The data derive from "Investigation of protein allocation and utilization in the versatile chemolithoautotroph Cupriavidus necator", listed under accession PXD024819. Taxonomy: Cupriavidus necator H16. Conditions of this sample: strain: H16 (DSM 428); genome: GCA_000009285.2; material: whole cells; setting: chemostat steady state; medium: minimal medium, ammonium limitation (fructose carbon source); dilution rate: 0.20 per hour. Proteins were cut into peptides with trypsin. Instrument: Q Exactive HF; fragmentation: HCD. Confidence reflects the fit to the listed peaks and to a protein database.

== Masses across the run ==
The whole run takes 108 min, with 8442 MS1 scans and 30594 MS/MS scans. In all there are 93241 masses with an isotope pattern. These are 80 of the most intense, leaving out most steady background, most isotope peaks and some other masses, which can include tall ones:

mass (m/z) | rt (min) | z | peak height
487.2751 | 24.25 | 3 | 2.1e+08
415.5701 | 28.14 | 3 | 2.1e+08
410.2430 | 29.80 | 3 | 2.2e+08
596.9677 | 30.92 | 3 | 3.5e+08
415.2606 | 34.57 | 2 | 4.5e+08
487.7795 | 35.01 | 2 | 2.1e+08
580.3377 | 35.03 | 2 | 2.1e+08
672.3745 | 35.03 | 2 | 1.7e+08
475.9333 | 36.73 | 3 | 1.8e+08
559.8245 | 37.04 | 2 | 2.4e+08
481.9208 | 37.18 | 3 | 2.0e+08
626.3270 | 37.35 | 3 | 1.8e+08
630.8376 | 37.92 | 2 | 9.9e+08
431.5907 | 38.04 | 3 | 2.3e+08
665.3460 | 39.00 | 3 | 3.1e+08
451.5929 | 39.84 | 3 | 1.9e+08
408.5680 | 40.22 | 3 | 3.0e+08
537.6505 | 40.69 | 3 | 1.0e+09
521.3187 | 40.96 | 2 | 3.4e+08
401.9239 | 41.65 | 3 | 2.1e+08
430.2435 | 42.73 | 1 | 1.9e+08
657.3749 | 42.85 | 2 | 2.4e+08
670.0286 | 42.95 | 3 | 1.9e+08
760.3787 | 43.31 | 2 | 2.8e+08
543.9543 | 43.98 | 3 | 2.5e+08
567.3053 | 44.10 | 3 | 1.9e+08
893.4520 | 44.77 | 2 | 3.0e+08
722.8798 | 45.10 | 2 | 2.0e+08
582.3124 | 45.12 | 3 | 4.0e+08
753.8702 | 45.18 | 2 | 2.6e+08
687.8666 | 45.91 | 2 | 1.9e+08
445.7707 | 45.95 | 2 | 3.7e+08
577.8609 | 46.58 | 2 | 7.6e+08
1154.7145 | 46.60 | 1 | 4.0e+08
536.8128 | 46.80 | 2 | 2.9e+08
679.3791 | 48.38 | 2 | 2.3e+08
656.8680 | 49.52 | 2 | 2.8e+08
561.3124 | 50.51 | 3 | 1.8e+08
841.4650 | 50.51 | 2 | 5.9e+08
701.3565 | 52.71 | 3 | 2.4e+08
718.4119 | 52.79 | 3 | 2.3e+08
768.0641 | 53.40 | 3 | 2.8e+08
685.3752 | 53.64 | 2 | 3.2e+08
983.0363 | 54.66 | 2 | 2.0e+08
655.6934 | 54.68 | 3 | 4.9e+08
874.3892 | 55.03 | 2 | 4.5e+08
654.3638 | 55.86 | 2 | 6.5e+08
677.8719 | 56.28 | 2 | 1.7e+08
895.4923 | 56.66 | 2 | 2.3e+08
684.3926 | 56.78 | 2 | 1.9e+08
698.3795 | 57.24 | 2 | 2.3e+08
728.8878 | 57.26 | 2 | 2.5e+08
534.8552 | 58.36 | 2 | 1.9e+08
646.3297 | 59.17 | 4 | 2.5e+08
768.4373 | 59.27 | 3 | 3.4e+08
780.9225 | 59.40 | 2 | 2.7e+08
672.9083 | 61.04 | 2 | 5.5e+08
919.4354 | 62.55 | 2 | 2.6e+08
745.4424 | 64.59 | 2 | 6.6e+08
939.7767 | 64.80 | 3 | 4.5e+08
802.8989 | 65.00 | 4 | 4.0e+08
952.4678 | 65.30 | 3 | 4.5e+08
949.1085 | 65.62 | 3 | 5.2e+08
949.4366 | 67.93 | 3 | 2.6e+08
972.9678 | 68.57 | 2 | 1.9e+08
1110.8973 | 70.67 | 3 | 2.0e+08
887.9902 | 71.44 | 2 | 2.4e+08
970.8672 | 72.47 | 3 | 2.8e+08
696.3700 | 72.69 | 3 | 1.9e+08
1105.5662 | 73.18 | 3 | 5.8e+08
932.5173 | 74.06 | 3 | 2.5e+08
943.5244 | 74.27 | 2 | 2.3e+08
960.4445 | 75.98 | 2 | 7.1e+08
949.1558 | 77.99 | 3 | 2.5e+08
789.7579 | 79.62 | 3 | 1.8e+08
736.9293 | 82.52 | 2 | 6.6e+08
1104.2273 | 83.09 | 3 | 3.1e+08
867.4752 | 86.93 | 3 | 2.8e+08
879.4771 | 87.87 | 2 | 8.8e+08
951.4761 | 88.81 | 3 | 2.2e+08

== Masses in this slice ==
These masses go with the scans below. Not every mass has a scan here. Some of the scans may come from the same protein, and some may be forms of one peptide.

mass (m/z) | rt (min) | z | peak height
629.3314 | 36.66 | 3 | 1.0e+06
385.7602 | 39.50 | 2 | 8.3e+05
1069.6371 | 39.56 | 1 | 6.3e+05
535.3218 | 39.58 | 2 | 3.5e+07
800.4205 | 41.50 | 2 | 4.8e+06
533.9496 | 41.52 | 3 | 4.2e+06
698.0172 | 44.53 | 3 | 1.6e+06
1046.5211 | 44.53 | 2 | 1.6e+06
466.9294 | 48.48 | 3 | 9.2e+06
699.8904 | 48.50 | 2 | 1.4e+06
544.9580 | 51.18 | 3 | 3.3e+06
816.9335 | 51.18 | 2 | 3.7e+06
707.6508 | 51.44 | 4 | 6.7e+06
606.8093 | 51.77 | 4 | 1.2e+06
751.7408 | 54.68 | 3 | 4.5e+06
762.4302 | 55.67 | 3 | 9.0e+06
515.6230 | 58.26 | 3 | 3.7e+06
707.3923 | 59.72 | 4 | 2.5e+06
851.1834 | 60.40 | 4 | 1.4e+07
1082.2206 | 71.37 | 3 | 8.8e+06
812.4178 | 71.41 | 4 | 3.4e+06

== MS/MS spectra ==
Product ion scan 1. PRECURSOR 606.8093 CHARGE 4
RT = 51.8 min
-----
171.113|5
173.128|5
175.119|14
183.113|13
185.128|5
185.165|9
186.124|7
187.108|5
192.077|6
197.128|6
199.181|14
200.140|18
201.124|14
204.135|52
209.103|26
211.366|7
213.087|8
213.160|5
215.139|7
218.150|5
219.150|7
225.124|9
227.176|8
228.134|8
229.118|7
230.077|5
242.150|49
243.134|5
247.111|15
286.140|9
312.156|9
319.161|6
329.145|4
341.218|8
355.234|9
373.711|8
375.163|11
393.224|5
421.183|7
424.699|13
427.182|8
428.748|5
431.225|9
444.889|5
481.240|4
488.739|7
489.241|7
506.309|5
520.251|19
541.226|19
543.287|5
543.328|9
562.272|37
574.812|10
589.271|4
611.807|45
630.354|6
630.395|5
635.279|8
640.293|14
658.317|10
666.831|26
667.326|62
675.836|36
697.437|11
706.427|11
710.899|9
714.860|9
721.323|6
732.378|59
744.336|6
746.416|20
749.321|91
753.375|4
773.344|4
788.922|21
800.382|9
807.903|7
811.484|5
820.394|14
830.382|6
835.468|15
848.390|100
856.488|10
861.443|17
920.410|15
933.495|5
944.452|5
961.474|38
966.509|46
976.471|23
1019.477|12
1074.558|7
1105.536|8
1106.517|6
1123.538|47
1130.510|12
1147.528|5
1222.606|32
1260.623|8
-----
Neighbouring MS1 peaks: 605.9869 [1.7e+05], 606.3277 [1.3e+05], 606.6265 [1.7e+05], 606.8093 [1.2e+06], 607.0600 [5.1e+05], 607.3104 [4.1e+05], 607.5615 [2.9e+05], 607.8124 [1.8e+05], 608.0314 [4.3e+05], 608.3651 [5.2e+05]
Candidate peptides:
1. AHPDVN(deam)NVLLQVFDDGRLTDGK [80%]
2. AHPDVNN(deam)VLLQVFDDGRLTDGK [15%]
Positional isomers that this scan does not fully resolve.
Protein: ATP-dependent Clp protease ATP-binding subunit (clpC2, Q0K1F3)
Matched peaks (top candidate):
185.17: int(VL-CO)
186.12: y2-H2O
187.11: y2-NH3
197.13: int(LT-H2O)
199.18: int(LL-CO)
200.14: int(QV-CO)
204.14: y2
209.10: b2
213.09: int(PD)
213.16: int(VL)
215.14: int(LT)
227.18: int(LL)
228.13: int(QV)
230.08: int(N(deam)N)
242.15: int(LQ)
312.16: int(PDV)
319.16: y3
329.15: int(VN(deam)N)
341.22: int(LQV)
355.23: int(LLQ)
373.71: y7 2+
375.16: b7 2+
421.18: b4
424.70: b8 2+
427.18: int(PDVN(deam))
431.23: y8 2+
481.24: b9 2+
488.74: y9 2+
489.24: y9 2+ isotope
520.25: b5
541.23: int(PDVN(deam)N)
562.27: y10 2+
611.81: y11 2+
635.28: b6
640.29: int(PDVN(deam)NV)
666.83: y12-H2O 2+
667.33: y12-NH3 2+
675.84: y12 2+
721.32: a7
732.38: y13 2+
746.42: y7
749.32: b7
788.92: y14 2+
820.39: a8
830.38: b8-H2O
848.39: b8
861.44: y8
944.45: b9-NH3
961.47: b9
976.47: y9
1074.56: b10
1105.54: y10-H2O
1106.52: y10-NH3
1123.54: y10
1222.61: y11

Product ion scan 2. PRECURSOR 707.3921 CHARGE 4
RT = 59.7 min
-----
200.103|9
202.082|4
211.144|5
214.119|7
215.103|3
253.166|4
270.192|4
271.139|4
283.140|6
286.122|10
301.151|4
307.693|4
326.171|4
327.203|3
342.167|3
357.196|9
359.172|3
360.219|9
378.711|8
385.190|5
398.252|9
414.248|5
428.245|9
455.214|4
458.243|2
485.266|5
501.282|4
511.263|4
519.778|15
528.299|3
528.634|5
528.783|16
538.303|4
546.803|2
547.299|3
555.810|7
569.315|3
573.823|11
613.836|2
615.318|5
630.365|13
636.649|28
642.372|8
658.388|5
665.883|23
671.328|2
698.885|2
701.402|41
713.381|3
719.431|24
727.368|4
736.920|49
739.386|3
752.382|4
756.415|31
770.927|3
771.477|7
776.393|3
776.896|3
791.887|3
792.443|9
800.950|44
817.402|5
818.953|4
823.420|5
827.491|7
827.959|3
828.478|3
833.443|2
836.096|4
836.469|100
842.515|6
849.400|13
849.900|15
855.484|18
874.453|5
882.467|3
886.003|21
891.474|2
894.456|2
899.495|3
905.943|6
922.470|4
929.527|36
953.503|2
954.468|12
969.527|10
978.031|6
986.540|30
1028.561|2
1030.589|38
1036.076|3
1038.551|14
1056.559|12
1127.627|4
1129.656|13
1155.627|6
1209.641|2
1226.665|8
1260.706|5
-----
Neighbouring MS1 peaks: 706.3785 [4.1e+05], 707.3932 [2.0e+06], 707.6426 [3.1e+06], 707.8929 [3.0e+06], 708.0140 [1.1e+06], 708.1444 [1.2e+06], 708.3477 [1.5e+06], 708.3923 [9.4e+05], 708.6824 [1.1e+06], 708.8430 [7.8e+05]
Candidate peptides:
1. IRQPFNVNSVAQAAAIAALGDAGFLRR [99%]
Protein: Histidinol-phosphate aminotransferase (hisC, Q0KDI1)
Matched peaks:
200.10: int(AQ)
202.08: int(NS)
214.12: int(NV)
253.17: b2-NH3
270.19: b2
271.14: int(AQA)
283.14: int(VNS-H2O)
301.15: int(VNS)
327.20: int(AAAI)
359.17: int(PFN)
360.22: y6 2+
378.71: b6 2+
398.25: b3
428.25: b7 2+
458.24: int(PFNV)
485.27: b8 2+
519.78: b9-H2O 2+
528.78: b9 2+
538.30: y10 2+
569.32: b10-H2O 2+
573.82: y11 2+
613.84: b11 2+
630.37: y12 2+
642.37: b5
665.88: y13 2+
701.40: y14 2+
713.38: b13 2+
719.43: y6
736.92: y15 2+
739.39: b6-NH3
756.42: b6
792.44: y16-NH3 2+
800.95: y16 2+
827.49: a7
827.96: y17-NH3 2+
836.47: y17 2+
855.48: b7
874.45: y8-NH3
886.00: y18 2+
891.47: y8
929.53: y19 2+
969.53: b8
978.03: y20-NH3 2+
986.54: y20 2+
1028.56: a9
1036.08: y21 2+
1038.55: b9-H2O
1056.56: b9
1127.63: a10
1155.63: b10
1209.64: b11-NH3
1226.67: b11
Probable second peptide in the scan: DVPLDEIEGM(ox)LAAHNPWAK/3 at m/z 708.01, with b2 215.10, y4 501.28, y6 752.38, y7 823.42, y8 894.46

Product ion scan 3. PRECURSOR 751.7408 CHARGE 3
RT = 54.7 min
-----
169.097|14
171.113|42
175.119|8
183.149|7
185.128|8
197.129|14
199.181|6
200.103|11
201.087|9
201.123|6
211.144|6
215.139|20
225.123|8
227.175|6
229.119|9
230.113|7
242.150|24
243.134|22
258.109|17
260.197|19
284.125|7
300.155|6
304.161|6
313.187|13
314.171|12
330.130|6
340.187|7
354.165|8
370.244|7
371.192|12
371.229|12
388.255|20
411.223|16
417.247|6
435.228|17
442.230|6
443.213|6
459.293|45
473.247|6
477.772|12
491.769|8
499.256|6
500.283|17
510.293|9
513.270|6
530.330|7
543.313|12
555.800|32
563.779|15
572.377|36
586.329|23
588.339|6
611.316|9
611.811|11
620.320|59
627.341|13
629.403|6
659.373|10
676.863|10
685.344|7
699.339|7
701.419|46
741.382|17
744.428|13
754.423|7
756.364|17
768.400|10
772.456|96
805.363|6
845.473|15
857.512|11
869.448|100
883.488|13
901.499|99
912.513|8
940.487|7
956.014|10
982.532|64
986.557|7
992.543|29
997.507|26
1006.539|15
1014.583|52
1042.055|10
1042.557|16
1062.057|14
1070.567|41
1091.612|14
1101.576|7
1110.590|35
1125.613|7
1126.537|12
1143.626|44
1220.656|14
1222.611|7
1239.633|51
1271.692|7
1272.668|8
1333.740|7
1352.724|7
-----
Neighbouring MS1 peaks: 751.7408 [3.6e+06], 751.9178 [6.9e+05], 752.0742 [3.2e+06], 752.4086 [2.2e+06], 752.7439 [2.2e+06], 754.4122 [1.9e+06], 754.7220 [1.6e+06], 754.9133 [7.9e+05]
Candidate peptides:
1. IGATSRPADIQELEAEIAQLK [99%]
Protein: ATP-dependent Clp protease ATP-binding subunit (clpC2, Q0K1F3)
Matched peaks:
169.10: int(PA)
171.11: b2
185.13: int(IA)
200.10: int(AQ)
201.09: int(EA)
215.14: int(EL-CO)
225.12: int(EL-H2O)
230.11: int(GAT)
242.15: b3
243.13: int(EL)
258.11: int(QE)
260.20: y2
284.13: int(PAD)
300.16: int(ADI)
313.19: int(IAQ)
314.17: int(LEA)
330.13: int(EAE)
370.24: y3-H2O
371.19: int(IQE)
371.23: y3-NH3
388.26: y3
435.23: b9 2+
442.23: int(EIAQ)
443.21: int(ELEA)
459.29: y4
491.77: b10 2+
555.80: b11 2+
572.38: y5
586.33: b6
611.32: b12-H2O 2+
611.81: b12-NH3 2+
620.32: b12 2+
627.34: y11-H2O 2+
676.86: b13 2+
701.42: y6
741.38: b14 2+
754.42: b8
772.46: y7
869.45: b9
883.49: y8-H2O
901.50: y8
956.01: y17 2+
982.53: b10
997.51: b19 2+
1006.54: y18 2+
1014.58: y9
1042.06: y19 2+
1042.56: y19 2+ isotope
1062.06: y20-NH3 2+
1070.57: y20 2+
1110.59: b11
1125.61: y10-H2O
1143.63: y10
1222.61: b12-NH3
1239.63: b12
1271.69: y11
1352.72: b13
Probable second peptide in the scan: LDGNDELDVLLER/2 at m/z 750.88, with y1 175.12, b2 229.12, y2 304.16, y3 417.25, y4 530.33, y5 629.40, y6 744.43, y7 857.51, y8 986.56, y9 1101.58

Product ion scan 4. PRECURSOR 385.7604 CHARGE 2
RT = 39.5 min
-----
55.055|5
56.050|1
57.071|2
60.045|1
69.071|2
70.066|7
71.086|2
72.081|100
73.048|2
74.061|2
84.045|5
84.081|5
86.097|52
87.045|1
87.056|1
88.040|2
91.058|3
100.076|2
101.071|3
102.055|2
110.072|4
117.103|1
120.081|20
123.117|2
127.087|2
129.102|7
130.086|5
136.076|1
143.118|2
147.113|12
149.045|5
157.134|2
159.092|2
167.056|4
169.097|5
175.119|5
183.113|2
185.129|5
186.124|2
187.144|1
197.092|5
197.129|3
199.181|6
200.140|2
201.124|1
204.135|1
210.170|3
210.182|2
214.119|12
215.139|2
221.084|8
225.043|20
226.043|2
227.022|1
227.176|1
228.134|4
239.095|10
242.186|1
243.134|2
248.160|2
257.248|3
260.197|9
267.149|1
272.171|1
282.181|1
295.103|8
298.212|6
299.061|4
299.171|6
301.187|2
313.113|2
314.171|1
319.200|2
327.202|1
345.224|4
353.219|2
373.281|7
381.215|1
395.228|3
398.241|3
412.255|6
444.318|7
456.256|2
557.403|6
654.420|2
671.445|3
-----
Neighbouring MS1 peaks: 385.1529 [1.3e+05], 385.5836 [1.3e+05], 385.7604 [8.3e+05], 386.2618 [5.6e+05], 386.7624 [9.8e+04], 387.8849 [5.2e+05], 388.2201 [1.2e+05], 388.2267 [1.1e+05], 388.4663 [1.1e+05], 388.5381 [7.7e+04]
Candidate peptides:
1. VNLALLK [99%]
Protein: Histidinol-phosphate aminotransferase (hisC, Q0KDI1)
Matched peaks:
72.08: V immonium
84.08: K-NH3 immonium
86.10: L/I immonium
87.06: N immonium
129.10: y1-H2O
130.09: y1-NH3
147.11: y1
157.13: int(LA-CO)
185.13: int(LA)
186.12: a2
197.09: b2-NH3
199.18: int(LL-CO)
200.14: int(NL-CO)
214.12: b2
227.18: int(LL)
228.13: int(NL)
242.19: y2-H2O
260.20: y2
298.21: int(LAL)
299.17: int(NLA)
327.20: b3
373.28: y3
381.22: b4-NH3
398.24: b4
412.26: int(NLAL)
444.32: y4
557.40: y5
654.42: y6-NH3
671.45: y6

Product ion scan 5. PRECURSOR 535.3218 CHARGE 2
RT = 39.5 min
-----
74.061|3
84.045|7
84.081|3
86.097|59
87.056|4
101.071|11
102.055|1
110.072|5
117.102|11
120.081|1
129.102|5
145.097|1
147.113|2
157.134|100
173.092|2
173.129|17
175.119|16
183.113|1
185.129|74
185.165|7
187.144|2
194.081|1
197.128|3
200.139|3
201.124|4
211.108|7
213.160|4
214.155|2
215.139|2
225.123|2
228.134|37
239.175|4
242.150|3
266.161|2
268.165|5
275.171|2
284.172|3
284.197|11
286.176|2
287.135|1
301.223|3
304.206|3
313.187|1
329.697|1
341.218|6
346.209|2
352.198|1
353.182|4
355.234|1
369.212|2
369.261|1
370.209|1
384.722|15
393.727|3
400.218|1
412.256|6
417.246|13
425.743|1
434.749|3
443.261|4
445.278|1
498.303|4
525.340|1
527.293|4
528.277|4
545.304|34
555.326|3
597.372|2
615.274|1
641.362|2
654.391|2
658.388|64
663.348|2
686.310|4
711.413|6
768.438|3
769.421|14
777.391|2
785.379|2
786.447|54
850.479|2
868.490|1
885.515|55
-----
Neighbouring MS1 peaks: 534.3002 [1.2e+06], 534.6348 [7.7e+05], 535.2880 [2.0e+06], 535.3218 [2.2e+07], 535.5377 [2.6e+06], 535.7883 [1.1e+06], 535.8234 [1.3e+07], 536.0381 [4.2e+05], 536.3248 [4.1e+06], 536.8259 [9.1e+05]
Candidate peptides:
1. AIVQIQLER [99%]
Protein: ATP-dependent Clp protease ATP-binding subunit (clpC2, Q0K1F3)
Matched peaks:
84.05: E-H2O immonium
86.10: L/I immonium
101.07: Q immonium
102.06: E immonium
157.13: a2
175.12: y1
185.13: b2
185.17: int(IV-CO)
200.14: int(VQ-CO)
213.16: int(IV)
214.16: int(QI-CO)
228.13: int(VQ)
242.15: int(QI)
284.20: b3
287.14: y2-NH3
329.70: y5 2+
341.22: int(IVQ)
355.23: int(IQL)
370.21: int(QIQ)
384.72: y6-H2O 2+
393.73: y6 2+
400.22: y3-NH3
412.26: b4
417.25: y3
434.75: y7-NH3 2+
443.26: y7 2+
525.34: b5
527.29: y4-H2O
528.28: y4-NH3
545.30: y4
641.36: y5-NH3
658.39: y5
768.44: y6-H2O
769.42: y6-NH3
786.45: y6
868.49: y7-NH3
885.52: y7

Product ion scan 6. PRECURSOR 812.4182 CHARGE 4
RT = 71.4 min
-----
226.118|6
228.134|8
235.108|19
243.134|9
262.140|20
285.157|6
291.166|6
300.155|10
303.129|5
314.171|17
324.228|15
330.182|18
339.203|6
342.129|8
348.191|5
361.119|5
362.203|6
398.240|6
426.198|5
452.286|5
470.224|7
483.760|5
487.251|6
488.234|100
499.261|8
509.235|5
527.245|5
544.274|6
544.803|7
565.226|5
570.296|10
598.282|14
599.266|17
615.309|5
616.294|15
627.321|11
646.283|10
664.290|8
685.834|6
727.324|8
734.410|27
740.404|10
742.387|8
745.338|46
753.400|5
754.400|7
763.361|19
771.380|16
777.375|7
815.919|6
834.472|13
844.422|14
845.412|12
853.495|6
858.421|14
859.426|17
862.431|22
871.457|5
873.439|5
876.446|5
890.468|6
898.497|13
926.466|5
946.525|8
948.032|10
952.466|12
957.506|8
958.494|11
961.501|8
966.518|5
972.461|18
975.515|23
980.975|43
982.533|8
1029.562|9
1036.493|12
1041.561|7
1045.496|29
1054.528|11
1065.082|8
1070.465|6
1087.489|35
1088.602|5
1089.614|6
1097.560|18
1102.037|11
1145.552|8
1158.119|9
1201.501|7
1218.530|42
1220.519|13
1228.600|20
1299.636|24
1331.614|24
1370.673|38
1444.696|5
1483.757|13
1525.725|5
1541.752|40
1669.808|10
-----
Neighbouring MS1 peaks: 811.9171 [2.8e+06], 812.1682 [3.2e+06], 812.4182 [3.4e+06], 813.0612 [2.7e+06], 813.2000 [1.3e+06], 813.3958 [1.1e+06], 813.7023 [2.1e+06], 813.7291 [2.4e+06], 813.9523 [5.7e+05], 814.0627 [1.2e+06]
Candidate peptides:
1. VVDFSNTVIIATSNLGAPIIMDNLEQPEDK picked at isotope +3 [99%]
Protein: ATP-dependent Clp protease ATP-binding subunit (clpC2, Q0K1F3)
Matched peaks:
226.12: int(QP)
228.13: int(NL)
235.11: int(FS)
243.13: int(LE)
262.14: y2
285.16: int(NLG)
303.13: int(SNT)
314.17: b3
324.23: int(PII)
339.20: int(LGAP)
342.13: int(PED)
361.12: int(MDN)
470.22: y4-H2O
488.23: y4
570.30: int(PIIMD)
598.28: y5-H2O
599.27: y5-NH3
616.29: y5
727.32: y6-H2O
745.34: y6
763.36: b7
771.38: y13 2+
844.42: b8-H2O
845.41: b8-NH3
858.42: y7
859.43: y7 isotope
862.43: b8
957.51: b9-H2O
958.49: b9-NH3
972.46: y8
975.52: b9
1070.47: y9-NH3
1087.49: y9
1088.60: b10
1089.61: b10 isotope
1201.50: y10-NH3
1218.53: y10
1331.61: y11
1444.70: y12
1541.75: y13
1669.81: y15

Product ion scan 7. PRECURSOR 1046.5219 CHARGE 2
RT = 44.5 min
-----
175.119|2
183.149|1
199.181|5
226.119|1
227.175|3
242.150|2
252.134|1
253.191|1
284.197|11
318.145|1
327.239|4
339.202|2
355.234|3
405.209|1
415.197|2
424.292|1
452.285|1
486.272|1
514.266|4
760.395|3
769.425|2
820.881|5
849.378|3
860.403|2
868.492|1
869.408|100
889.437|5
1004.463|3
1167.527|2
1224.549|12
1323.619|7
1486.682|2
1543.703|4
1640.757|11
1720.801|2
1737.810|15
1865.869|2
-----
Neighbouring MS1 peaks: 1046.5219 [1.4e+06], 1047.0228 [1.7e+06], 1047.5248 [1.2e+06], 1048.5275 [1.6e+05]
Candidate peptides:
1. LIGAPPGYVGYDEGGQLTER [99%]
Protein: ATP-dependent Clp protease ATP-binding subunit (clpC2, Q0K1F3)
Matched peaks:
175.12: y1
199.18: a2
226.12: int(GAP)
227.18: b2
242.15: int(QL)
252.13: int(PPG)
284.20: b3
318.15: int(PGY)
327.24: a4
339.20: int(IGAP)
355.23: b4
405.21: y3
415.20: int(PPGY)
424.29: a5
452.29: b5
514.27: int(PPGYV)
760.40: y7
769.43: b8
820.88: y15 2+
860.40: y16-H2O 2+
868.49: b9
869.41: y16 2+
889.44: y8
1004.46: y9
1167.53: y10
1224.55: y11
1323.62: y12
1486.68: y13
1543.70: y14
1640.76: y15
1737.81: y16
1865.87: y18

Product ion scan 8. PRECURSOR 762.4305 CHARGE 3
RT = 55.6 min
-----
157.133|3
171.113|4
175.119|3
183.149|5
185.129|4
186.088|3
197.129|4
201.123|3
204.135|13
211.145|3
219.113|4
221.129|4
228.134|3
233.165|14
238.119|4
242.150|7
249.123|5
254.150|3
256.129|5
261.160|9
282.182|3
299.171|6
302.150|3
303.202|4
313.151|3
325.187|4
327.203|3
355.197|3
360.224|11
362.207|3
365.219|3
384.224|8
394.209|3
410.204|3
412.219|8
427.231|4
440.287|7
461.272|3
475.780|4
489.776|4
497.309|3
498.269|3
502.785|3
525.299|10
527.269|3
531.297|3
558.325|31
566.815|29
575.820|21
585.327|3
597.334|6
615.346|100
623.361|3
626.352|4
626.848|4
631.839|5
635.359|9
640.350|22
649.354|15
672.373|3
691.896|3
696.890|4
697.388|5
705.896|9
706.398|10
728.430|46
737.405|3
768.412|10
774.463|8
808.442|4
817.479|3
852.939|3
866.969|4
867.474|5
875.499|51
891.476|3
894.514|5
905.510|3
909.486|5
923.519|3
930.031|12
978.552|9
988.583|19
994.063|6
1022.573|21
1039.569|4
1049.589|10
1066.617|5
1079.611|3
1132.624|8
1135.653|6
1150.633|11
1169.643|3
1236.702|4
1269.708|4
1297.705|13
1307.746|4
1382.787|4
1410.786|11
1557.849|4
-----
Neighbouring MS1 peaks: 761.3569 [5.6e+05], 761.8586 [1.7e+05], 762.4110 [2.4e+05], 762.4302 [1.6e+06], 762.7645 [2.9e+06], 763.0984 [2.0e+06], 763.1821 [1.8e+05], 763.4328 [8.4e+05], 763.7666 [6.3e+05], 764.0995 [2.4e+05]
Candidate peptides:
1. AGLGQANRPIATFLFLGPTGVGK [99%]
Protein: ATP-dependent Clp protease ATP-binding subunit (clpC2, Q0K1F3)
Matched peaks:
157.13: int(IA-CO)
171.11: int(GL)
183.15: int(PI-CO)
185.13: int(IA)
186.09: int(GQ)
204.14: y2
211.15: int(PI)
221.13: int(TF-CO)
228.13: int(GLG)
233.17: int(FL-CO)
238.12: int(GPT-H2O)
242.15: b3
249.12: int(TF)
256.13: int(GPT)
261.16: int(FL)
282.18: int(PIA)
299.17: b4
303.20: y3
313.15: int(GPTG)
355.20: int(PTGV)
360.22: y4
362.21: int(TFL)
410.20: b5-NH3
412.22: int(PTGVG)
427.23: b5
461.27: y5
489.78: b10 2+
498.27: b6
525.30: b11 2+
558.33: y6
566.82: b12-H2O 2+
575.82: b12 2+
597.33: y7-H2O
615.35: y7
640.35: b13-H2O 2+
649.35: b13 2+
696.89: b14-H2O 2+
697.39: b14-NH3 2+
705.90: b14 2+
706.40: b14 2+ isotope
728.43: y8
768.41: b8
875.50: y9
894.51: y17 2+
930.03: y18 2+
978.55: b10
988.58: y10
994.06: y19 2+
1022.57: y20 2+
1049.59: b11
1132.62: b12-H2O
1135.65: y11
1150.63: b12
1236.70: y12
1269.71: a13
1297.71: b13
1307.75: y13
1382.79: a14
1410.79: b14
1557.85: b15

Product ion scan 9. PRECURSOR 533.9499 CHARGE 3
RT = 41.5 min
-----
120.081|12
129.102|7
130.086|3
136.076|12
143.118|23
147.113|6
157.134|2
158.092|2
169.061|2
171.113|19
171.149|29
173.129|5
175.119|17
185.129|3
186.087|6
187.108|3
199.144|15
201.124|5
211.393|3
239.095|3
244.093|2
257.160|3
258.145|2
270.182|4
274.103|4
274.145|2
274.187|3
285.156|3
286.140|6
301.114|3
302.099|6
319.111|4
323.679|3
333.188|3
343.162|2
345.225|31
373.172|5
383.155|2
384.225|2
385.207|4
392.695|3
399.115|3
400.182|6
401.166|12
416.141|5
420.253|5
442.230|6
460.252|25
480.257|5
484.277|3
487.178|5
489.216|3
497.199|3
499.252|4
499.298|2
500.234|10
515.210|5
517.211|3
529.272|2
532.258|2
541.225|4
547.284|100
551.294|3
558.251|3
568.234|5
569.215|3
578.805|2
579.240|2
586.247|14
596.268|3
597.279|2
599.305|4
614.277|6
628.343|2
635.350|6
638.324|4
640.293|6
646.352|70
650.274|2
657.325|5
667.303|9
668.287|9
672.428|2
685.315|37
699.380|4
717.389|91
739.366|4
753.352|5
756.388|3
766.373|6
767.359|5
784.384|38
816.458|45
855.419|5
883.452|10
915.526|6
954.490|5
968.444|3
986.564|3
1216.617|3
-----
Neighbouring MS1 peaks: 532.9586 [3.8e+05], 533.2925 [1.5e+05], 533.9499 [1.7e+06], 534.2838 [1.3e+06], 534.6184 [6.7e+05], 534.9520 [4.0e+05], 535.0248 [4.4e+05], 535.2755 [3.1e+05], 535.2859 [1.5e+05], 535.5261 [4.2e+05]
Candidate peptides:
1. VVGQDDAVVAVSDAVR [99%]
Protein: ATP-dependent Clp protease ATP-binding subunit (clpC2, Q0K1F3)
Matched peaks:
143.12: int(AV-CO)
158.09: y1-NH3
171.11: int(AV)
171.15: a2
175.12: y1
186.09: int(GQ)
187.11: int(VS)
199.14: b2
244.09: int(QD)
257.16: y2-NH3
258.15: int(AVS)
270.18: int(AVV)
274.10: int(SDA)
274.15: y5 2+
274.19: y2
285.16: int(VGQ)
286.14: int(DAV)
301.11: int(GQD)
302.10: int(DDA)
323.68: y6 2+
345.23: y3
373.17: int(AVSD)
384.23: b4
385.21: int(DAVV)
400.18: int(VGQD)
401.17: int(DDAV)
416.14: int(GQDD)
460.25: y4
499.25: b5
529.27: y5-H2O
547.28: y5
551.29: y11 2+
596.27: b6-H2O
614.28: b6
628.34: y6-H2O
646.35: y6
657.33: a7
667.30: b7-H2O
668.29: b7-NH3
685.32: b7
699.38: y7-H2O
717.39: y7
756.39: a8
766.37: b8-H2O
767.36: b8-NH3
784.38: b8
816.46: y8
883.45: b9
915.53: y9
954.49: b10
986.56: y10
1216.62: y12

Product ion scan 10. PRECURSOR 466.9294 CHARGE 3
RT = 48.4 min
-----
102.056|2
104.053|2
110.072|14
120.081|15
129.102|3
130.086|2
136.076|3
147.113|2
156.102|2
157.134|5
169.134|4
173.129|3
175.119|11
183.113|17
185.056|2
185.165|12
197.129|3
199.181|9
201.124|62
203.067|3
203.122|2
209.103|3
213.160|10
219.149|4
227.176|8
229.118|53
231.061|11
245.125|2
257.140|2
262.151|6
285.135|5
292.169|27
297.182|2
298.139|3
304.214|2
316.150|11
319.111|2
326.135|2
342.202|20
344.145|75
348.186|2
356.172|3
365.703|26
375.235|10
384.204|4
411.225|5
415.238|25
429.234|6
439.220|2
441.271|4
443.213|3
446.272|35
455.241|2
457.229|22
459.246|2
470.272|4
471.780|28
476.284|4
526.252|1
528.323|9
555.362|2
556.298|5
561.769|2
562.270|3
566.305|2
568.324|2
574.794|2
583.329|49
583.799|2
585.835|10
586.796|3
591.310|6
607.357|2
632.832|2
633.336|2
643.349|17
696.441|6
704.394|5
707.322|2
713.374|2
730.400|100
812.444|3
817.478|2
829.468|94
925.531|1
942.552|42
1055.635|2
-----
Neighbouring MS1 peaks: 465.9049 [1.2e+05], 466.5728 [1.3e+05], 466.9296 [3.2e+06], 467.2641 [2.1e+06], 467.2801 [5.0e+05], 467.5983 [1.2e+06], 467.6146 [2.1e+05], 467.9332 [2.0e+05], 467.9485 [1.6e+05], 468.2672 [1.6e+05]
Candidate peptides:
1. IDDIIVFHALSR [99%]
Protein: ATP-dependent Clp protease ATP-binding subunit (clpC2, Q0K1F3)
Matched peaks:
110.07: H immonium
120.08: F immonium
175.12: y1
185.17: int(IV-CO)
199.18: int(II-CO)
201.12: a2
203.07: int(DD-CO)
209.10: int(HA)
213.16: int(IV)
227.18: int(II)
229.12: b2
231.06: int(DD)
245.13: y2-NH3
257.14: int(FH-CO)
262.15: y2
285.14: int(FH)
292.17: y5 2+
316.15: a3
326.14: b3-H2O
342.20: int(DII)
344.15: b3
356.17: int(FHA)
365.70: y6 2+
375.24: y3
384.20: int(VFH)
415.24: y7 2+
429.23: a4
439.22: b4-H2O
441.27: int(DIIV)
446.27: y4
455.24: int(VFHA)
457.23: b4
471.78: y8 2+
528.32: y9 2+
566.31: y5-NH3
583.33: y5
585.84: y10 2+
643.35: y11 2+
713.37: y6-NH3
730.40: y6
812.44: y7-NH3
829.47: y7
925.53: y8-NH3
942.55: y8
1055.64: y9

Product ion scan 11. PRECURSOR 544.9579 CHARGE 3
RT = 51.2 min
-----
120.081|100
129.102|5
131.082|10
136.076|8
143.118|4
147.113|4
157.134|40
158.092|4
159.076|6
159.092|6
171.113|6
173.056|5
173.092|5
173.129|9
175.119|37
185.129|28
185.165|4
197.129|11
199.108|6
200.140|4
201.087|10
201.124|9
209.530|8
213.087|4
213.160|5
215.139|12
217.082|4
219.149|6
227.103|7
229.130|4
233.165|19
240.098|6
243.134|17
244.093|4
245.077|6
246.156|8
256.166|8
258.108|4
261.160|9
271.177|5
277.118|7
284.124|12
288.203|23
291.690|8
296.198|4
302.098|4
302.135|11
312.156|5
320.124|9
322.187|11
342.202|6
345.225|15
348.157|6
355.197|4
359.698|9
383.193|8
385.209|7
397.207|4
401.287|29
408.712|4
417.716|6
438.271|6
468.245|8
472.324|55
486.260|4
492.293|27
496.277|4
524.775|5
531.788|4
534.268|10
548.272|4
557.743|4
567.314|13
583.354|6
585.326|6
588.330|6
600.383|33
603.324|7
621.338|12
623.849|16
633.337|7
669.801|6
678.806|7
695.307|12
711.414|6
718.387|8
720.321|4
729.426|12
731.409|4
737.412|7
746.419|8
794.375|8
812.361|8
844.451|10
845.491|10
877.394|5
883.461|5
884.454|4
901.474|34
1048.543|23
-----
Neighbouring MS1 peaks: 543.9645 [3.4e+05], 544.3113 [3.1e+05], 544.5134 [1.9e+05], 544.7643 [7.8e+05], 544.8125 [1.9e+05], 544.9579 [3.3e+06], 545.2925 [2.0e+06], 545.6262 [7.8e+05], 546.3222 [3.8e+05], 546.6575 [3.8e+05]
Candidate peptides:
1. ALAETVFGDEQAIIR [99%]
Protein: ATP-dependent Clp protease ATP-binding subunit (clpC2, Q0K1F3)
Matched peaks:
120.08: F immonium
157.13: a2
158.09: y1-NH3
173.06: int(GD)
173.09: int(AE-CO)
173.13: int(TV-CO)
175.12: y1
185.13: b2
201.09: int(AE)
201.12: int(TV)
217.08: int(DE-CO)
240.10: int(EQ-H2O)
245.08: int(DE)
256.17: b3
258.11: int(EQ)
271.18: y2-NH3
284.12: int(AET-H2O)
288.20: y2
302.10: int(GDE)
302.14: int(AET)
320.12: int(FGD)
385.21: b4
401.29: y3
468.25: b5-H2O
472.32: y4
486.26: b5
524.78: y9 2+
567.31: b6-H2O
583.35: y5-NH3
585.33: b6
600.38: y5
711.41: y6-H2O
729.43: y6
844.45: y7
883.46: y8-H2O
884.45: y8-NH3
901.47: y8
1048.54: y9
Probable second peptide in the scan: ELHGFIHMFEDTPEFVAR/4 at m/z 544.51, with b2 243.13, y2 246.16, y3 345.23, y4 492.29, y5 621.34, y6 718.39

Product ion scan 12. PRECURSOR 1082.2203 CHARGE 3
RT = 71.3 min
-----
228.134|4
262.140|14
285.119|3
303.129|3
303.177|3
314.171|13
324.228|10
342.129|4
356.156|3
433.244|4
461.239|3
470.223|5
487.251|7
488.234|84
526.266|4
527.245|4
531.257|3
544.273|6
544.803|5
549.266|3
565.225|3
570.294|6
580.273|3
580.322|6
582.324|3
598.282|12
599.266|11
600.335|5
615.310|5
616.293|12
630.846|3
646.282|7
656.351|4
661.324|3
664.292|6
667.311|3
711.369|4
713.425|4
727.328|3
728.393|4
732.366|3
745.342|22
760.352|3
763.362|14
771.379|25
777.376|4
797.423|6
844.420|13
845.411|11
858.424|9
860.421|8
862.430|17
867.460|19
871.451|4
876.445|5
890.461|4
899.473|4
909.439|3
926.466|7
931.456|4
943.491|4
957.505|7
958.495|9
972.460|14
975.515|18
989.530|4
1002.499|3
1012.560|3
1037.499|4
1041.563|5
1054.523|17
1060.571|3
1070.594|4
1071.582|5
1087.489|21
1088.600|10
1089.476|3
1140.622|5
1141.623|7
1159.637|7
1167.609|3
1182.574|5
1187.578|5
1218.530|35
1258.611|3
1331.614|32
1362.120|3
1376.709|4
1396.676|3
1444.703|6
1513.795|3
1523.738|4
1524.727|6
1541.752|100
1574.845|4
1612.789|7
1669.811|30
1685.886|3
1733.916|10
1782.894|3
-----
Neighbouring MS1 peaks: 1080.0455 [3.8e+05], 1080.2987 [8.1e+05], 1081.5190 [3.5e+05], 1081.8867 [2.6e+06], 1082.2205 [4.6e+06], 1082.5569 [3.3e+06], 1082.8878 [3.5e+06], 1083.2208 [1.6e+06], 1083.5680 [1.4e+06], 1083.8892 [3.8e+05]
Candidate peptides:
1. VVDFSNTVIIATSNLGAPIIMDNLEQPEDK picked at isotope +1 [99%]
Protein: ATP-dependent Clp protease ATP-binding subunit (clpC2, Q0K1F3)
Matched peaks:
228.13: int(NL)
262.14: y2
285.12: int(SNT-H2O)
303.13: int(SNT)
314.17: b3
324.23: int(PII)
342.13: int(PED)
433.24: a4
461.24: b4
470.22: y4-H2O
488.23: y4
570.29: int(PIIMD)
598.28: y5-H2O
599.27: y5-NH3
616.29: y5
727.33: y6-H2O
745.34: y6
763.36: b7
771.38: y13 2+
844.42: b8-H2O
845.41: b8-NH3
858.42: y7
862.43: b8
957.51: b9-H2O
958.50: b9-NH3
972.46: y8
975.52: b9
1070.59: b10-H2O
1071.58: b10-NH3
1087.49: y9
1088.60: b10
1141.62: b11-H2O
1159.64: b11
1218.53: y10
1331.61: y11
1444.70: y12
1523.74: y13-H2O
1524.73: y13-NH3
1541.75: y13
1574.85: b15
1612.79: y14
1669.81: y15
1685.89: b17-NH3
1782.89: y16

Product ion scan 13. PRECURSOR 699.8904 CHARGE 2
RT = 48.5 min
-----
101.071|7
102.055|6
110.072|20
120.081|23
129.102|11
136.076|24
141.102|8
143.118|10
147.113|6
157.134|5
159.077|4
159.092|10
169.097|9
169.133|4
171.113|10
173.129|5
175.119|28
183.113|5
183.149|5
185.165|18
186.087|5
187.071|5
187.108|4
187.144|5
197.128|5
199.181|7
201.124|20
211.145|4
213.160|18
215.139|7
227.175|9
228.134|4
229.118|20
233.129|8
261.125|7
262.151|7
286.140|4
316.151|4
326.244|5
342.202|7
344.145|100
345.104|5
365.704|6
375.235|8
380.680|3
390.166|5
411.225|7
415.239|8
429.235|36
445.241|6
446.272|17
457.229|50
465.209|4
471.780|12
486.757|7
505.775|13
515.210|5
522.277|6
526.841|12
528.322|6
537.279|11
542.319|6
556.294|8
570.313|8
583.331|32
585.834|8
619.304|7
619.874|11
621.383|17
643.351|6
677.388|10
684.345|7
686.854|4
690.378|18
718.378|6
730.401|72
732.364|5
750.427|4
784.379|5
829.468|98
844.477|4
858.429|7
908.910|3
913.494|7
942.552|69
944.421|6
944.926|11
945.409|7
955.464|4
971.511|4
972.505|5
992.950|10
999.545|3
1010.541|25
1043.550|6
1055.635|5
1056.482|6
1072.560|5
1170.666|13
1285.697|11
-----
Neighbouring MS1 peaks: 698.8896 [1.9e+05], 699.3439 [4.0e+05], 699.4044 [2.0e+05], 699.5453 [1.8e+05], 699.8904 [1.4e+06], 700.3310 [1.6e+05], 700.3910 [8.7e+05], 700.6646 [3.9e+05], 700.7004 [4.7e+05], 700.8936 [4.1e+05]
The same neutral mass as scan 10, at another charge and at about the same time. Recurring here: that scan's y7, y7 2+, y8, y8 2+, y9, y9 2+, y10 2+ and y11 2+.
Candidate peptides:
1. IDDIIVFHALSR [99%]
Protein: ATP-dependent Clp protease ATP-binding subunit (clpC2, Q0K1F3)
Matched peaks:
110.07: H immonium
120.08: F immonium
175.12: y1
185.17: int(IV-CO)
199.18: int(II-CO)
201.12: a2
213.16: int(IV)
227.18: int(II)
229.12: b2
262.15: y2
316.15: a3
326.24: int(IIV)
342.20: int(DII)
344.15: b3
365.70: y6 2+
375.24: y3
415.24: y7 2+
429.24: a4
446.27: y4
457.23: b4
471.78: y8 2+
528.32: y9 2+
542.32: a5
570.31: b5
583.33: y5
585.83: y10 2+
643.35: y11 2+
730.40: y6
829.47: y7
942.55: y8
1055.64: y9
1170.67: y10
1285.70: y11
Probable second peptide in the scan: VSIM(ox)LEETGLPYEPHLVR/3 at m/z 700.37, with b2 187.11, y5 621.38, y6 750.43, y7 913.49, y8 1010.54

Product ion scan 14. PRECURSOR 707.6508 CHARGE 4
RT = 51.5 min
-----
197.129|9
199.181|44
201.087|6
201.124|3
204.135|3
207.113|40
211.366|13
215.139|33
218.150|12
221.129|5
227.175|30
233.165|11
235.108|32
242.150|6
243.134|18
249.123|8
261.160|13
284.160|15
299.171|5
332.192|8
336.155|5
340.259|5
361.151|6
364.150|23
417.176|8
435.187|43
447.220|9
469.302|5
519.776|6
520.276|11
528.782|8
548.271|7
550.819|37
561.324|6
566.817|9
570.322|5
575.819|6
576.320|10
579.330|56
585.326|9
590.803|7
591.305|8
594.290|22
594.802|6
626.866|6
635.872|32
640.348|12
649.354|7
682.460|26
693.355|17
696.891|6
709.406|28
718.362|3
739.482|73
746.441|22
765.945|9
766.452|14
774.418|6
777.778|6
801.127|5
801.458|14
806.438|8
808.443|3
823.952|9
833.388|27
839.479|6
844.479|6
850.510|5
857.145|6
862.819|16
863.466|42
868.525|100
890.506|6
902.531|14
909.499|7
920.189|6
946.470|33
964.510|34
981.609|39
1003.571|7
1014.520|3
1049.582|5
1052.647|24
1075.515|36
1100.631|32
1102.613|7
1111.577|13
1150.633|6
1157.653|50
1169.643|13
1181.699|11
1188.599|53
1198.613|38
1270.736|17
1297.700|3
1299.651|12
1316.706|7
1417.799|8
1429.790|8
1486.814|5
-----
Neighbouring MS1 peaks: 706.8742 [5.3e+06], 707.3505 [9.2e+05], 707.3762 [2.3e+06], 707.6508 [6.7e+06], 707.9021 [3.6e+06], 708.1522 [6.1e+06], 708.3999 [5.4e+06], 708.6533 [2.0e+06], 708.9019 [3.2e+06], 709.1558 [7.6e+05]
Relative to scan 8, this peptide measures about 542.30 Da heavier. Recurring here: scan 8's b3, b4, b11, b12, b12 2+, b13 and b13 2+. Shifted by that mass: that scan's y2 to 746.44 (y7 here), y4 to 902.53 (y9 here), y5 to 1003.57 (y10 here), y6 to 1100.63 (y11 here), y7 to 1157.65 (y12 here).
Candidate peptides:
1. AGLGQANRPIATFLFLGPTGVGKTELAK [99%]
Protein: ATP-dependent Clp protease ATP-binding subunit (clpC2, Q0K1F3)
Matched peaks:
201.12: y2-NH3
218.15: y2
242.15: b3
299.17: b4
550.82: y11 2+
561.32: y5
566.82: b12-H2O 2+
570.32: y12-H2O 2+
575.82: b12 2+
579.33: y12 2+
626.87: y13-H2O 2+
635.87: y13 2+
640.35: b13-H2O 2+
649.35: b13 2+
696.89: b14-H2O 2+
709.41: y14 2+
746.44: y7
765.95: y15 2+
766.45: y15 2+ isotope
801.13: y23 3+
839.48: y16 2+
862.82: y25 3+
902.53: y9
1003.57: y10
1049.58: b11
1100.63: y11
1150.63: b12
1157.65: y12
1270.74: y13
1297.70: b13
1417.80: y14
Probable second peptide in the scan: ITSFTGLVFDQGK/2 at m/z 706.87, with y2 204.14, b2 215.14, y3 332.19, y4 447.22, y5 594.29, y6 693.36, y7 806.44, y8 863.47, y9 964.51, y10 1111.58, y11 1198.61, y12 1299.65

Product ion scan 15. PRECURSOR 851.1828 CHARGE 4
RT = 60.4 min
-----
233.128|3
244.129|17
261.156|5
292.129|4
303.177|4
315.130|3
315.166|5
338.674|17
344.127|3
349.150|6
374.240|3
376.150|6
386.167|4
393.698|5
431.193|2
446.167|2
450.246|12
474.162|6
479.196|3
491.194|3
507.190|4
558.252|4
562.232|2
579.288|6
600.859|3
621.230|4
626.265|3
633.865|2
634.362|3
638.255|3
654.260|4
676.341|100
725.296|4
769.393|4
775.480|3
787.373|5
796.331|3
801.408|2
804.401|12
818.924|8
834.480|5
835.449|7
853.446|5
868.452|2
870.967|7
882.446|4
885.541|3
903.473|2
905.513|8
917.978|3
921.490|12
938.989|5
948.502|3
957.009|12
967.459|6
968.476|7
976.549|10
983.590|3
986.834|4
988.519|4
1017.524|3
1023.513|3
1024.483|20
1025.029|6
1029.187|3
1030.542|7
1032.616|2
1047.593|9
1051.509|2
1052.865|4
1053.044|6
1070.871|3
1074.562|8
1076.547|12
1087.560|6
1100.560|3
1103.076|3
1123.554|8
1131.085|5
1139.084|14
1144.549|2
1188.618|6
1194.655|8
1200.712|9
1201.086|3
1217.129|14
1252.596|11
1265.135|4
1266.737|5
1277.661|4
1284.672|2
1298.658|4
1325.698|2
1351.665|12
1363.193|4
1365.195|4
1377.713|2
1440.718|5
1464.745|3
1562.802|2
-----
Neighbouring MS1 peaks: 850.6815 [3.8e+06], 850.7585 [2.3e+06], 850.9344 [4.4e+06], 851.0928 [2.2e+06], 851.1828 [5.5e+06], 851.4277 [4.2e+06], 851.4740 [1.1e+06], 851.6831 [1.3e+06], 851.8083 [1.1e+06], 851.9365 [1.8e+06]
Candidate peptides:
1. TAAAQDITVKLDDELVDHLVEVGYQPEFGAR picked at isotope +2 [99%]
Protein: ATP-dependent Clp protease ATP-binding subunit (clpC2, Q0K1F3)
Matched peaks:
244.13: b3
292.13: int(YQ)
303.18: y3
315.13: int(AQD)
315.17: b4
338.67: y6 2+
349.15: int(GYQ)
386.17: int(AAQD)
393.70: y7-H2O 2+
431.19: int(PEFG)
450.25: y4
558.25: b6
579.29: y5
676.34: y6
787.37: y7-NH3
801.41: y14 2+
804.40: y7
853.45: b9-H2O
967.46: y8
1024.48: y9
1025.03: b19 2+
1029.19: y27 3+
1052.87: y28 3+
1074.56: b20 2+
1076.55: y29 3+
1123.55: y10
1139.08: b21 2+
1144.55: y20 2+
1188.62: b22 2+
1201.09: y21 2+
1217.13: b23 2+
1252.60: y11
1265.14: y22 2+
1298.66: b24 2+
1351.67: y12
1365.20: y24 2+
1464.75: y13

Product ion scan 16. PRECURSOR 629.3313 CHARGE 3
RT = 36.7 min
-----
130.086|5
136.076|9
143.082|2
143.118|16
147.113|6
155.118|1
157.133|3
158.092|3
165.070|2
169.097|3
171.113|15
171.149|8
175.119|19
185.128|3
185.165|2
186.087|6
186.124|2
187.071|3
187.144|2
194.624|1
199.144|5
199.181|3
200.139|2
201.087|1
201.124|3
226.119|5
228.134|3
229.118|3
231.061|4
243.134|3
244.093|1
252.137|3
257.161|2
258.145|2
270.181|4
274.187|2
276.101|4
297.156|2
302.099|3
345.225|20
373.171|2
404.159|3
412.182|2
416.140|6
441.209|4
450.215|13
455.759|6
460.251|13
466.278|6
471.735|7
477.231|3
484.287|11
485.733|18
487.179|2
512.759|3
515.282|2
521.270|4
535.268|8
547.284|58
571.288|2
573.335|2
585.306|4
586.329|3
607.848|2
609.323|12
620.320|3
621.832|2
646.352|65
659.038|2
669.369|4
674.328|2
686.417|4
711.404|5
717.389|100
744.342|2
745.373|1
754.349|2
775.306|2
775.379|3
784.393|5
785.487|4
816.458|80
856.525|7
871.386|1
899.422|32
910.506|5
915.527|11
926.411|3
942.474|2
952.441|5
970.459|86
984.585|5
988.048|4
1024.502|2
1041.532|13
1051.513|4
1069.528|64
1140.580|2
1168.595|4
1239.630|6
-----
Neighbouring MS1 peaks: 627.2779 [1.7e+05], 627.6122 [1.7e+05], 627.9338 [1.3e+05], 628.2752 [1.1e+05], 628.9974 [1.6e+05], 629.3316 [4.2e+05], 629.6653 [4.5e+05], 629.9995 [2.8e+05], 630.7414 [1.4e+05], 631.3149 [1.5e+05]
Candidate peptides:
1. ERVVGQDDAVVAVSDAVR picked at isotope +1 [99%]
Protein: ATP-dependent Clp protease ATP-binding subunit (clpC2, Q0K1F3)
Matched peaks:
143.12: int(AV-CO)
158.09: y1-NH3
171.11: int(AV)
171.15: int(VV-CO)
175.12: y1
186.09: int(GQ)
187.07: int(DA)
199.14: int(VV)
231.06: int(DD)
244.09: int(QD)
257.16: y2-NH3
258.15: int(AVS)
270.18: int(AVV)
274.19: y2
302.10: int(DDA)
345.23: y3
373.17: int(AVSD)
416.14: int(GQDD)
441.21: b8-H2O 2+
450.22: b8 2+
460.25: y4
466.28: b4-H2O
484.29: b4
485.73: b9 2+
535.27: b10 2+
547.28: y5
620.32: b12 2+
646.35: y6
669.37: b6
717.39: y7
784.39: b7
816.46: y8
899.42: b8
915.53: y9
952.44: b9-H2O
970.46: b9
1041.53: a10
1051.51: b10-H2O
1069.53: b10
1168.60: b11
1239.63: b12

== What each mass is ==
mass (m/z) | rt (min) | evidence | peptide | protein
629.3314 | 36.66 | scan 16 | ERVVGQDDAVVAVSDAVR picked at isotope +1 | clpC2
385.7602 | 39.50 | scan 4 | VNLALLK | hisC
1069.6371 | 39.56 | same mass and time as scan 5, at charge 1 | AIVQIQLER | clpC2
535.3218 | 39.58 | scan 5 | AIVQIQLER | clpC2
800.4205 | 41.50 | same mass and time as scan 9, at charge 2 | VVGQDDAVVAVSDAVR | clpC2
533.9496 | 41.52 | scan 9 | VVGQDDAVVAVSDAVR | clpC2
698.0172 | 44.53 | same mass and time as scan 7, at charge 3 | LIGAPPGYVGYDEGGQLTER | clpC2
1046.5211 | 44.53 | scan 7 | LIGAPPGYVGYDEGGQLTER | clpC2
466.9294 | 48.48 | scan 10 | IDDIIVFHALSR | clpC2
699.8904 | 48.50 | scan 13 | IDDIIVFHALSR | clpC2
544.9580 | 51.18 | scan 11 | ALAETVFGDEQAIIR | clpC2
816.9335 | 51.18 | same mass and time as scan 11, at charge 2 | ALAETVFGDEQAIIR | clpC2
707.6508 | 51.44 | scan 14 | AGLGQANRPIATFLFLGPTGVGKTELAK | clpC2
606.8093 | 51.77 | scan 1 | AHPDVN(deam)NVLLQVFDDGRLTDGK (site uncertain) | clpC2
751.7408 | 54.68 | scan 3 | IGATSRPADIQELEAEIAQLK | clpC2
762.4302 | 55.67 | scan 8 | AGLGQANRPIATFLFLGPTGVGK | clpC2
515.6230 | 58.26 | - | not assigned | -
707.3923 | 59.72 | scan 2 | IRQPFNVNSVAQAAAIAALGDAGFLRR | hisC
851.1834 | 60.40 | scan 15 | TAAAQDITVKLDDELVDHLVEVGYQPEFGAR picked at isotope +2 | clpC2
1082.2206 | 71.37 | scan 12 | VVDFSNTVIIATSNLGAPIIMDNLEQPEDK picked at isotope +1 | clpC2
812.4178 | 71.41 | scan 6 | VVDFSNTVIIATSNLGAPIIMDNLEQPEDK picked at isotope +3 | clpC2

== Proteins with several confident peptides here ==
- Scans 1, 3, 5, 6, 7, 8, 9, 10, 11, 12, 13, 14, 15 and 16: 12 peptides of ATP-dependent Clp protease ATP-binding subunit (clpC2, Q0K1F3). These scans cover residues 491-511, 595-612, 616-658, 673-692, 709-730, 733-762, 789-800, 805-813 and 817-847 of its 924 residues.
- Scans 2 and 4: 2 peptides of Histidinol-phosphate aminotransferase (hisC, Q0KDI1). These scans cover residues 259-285 and 330-336 of its 375 residues.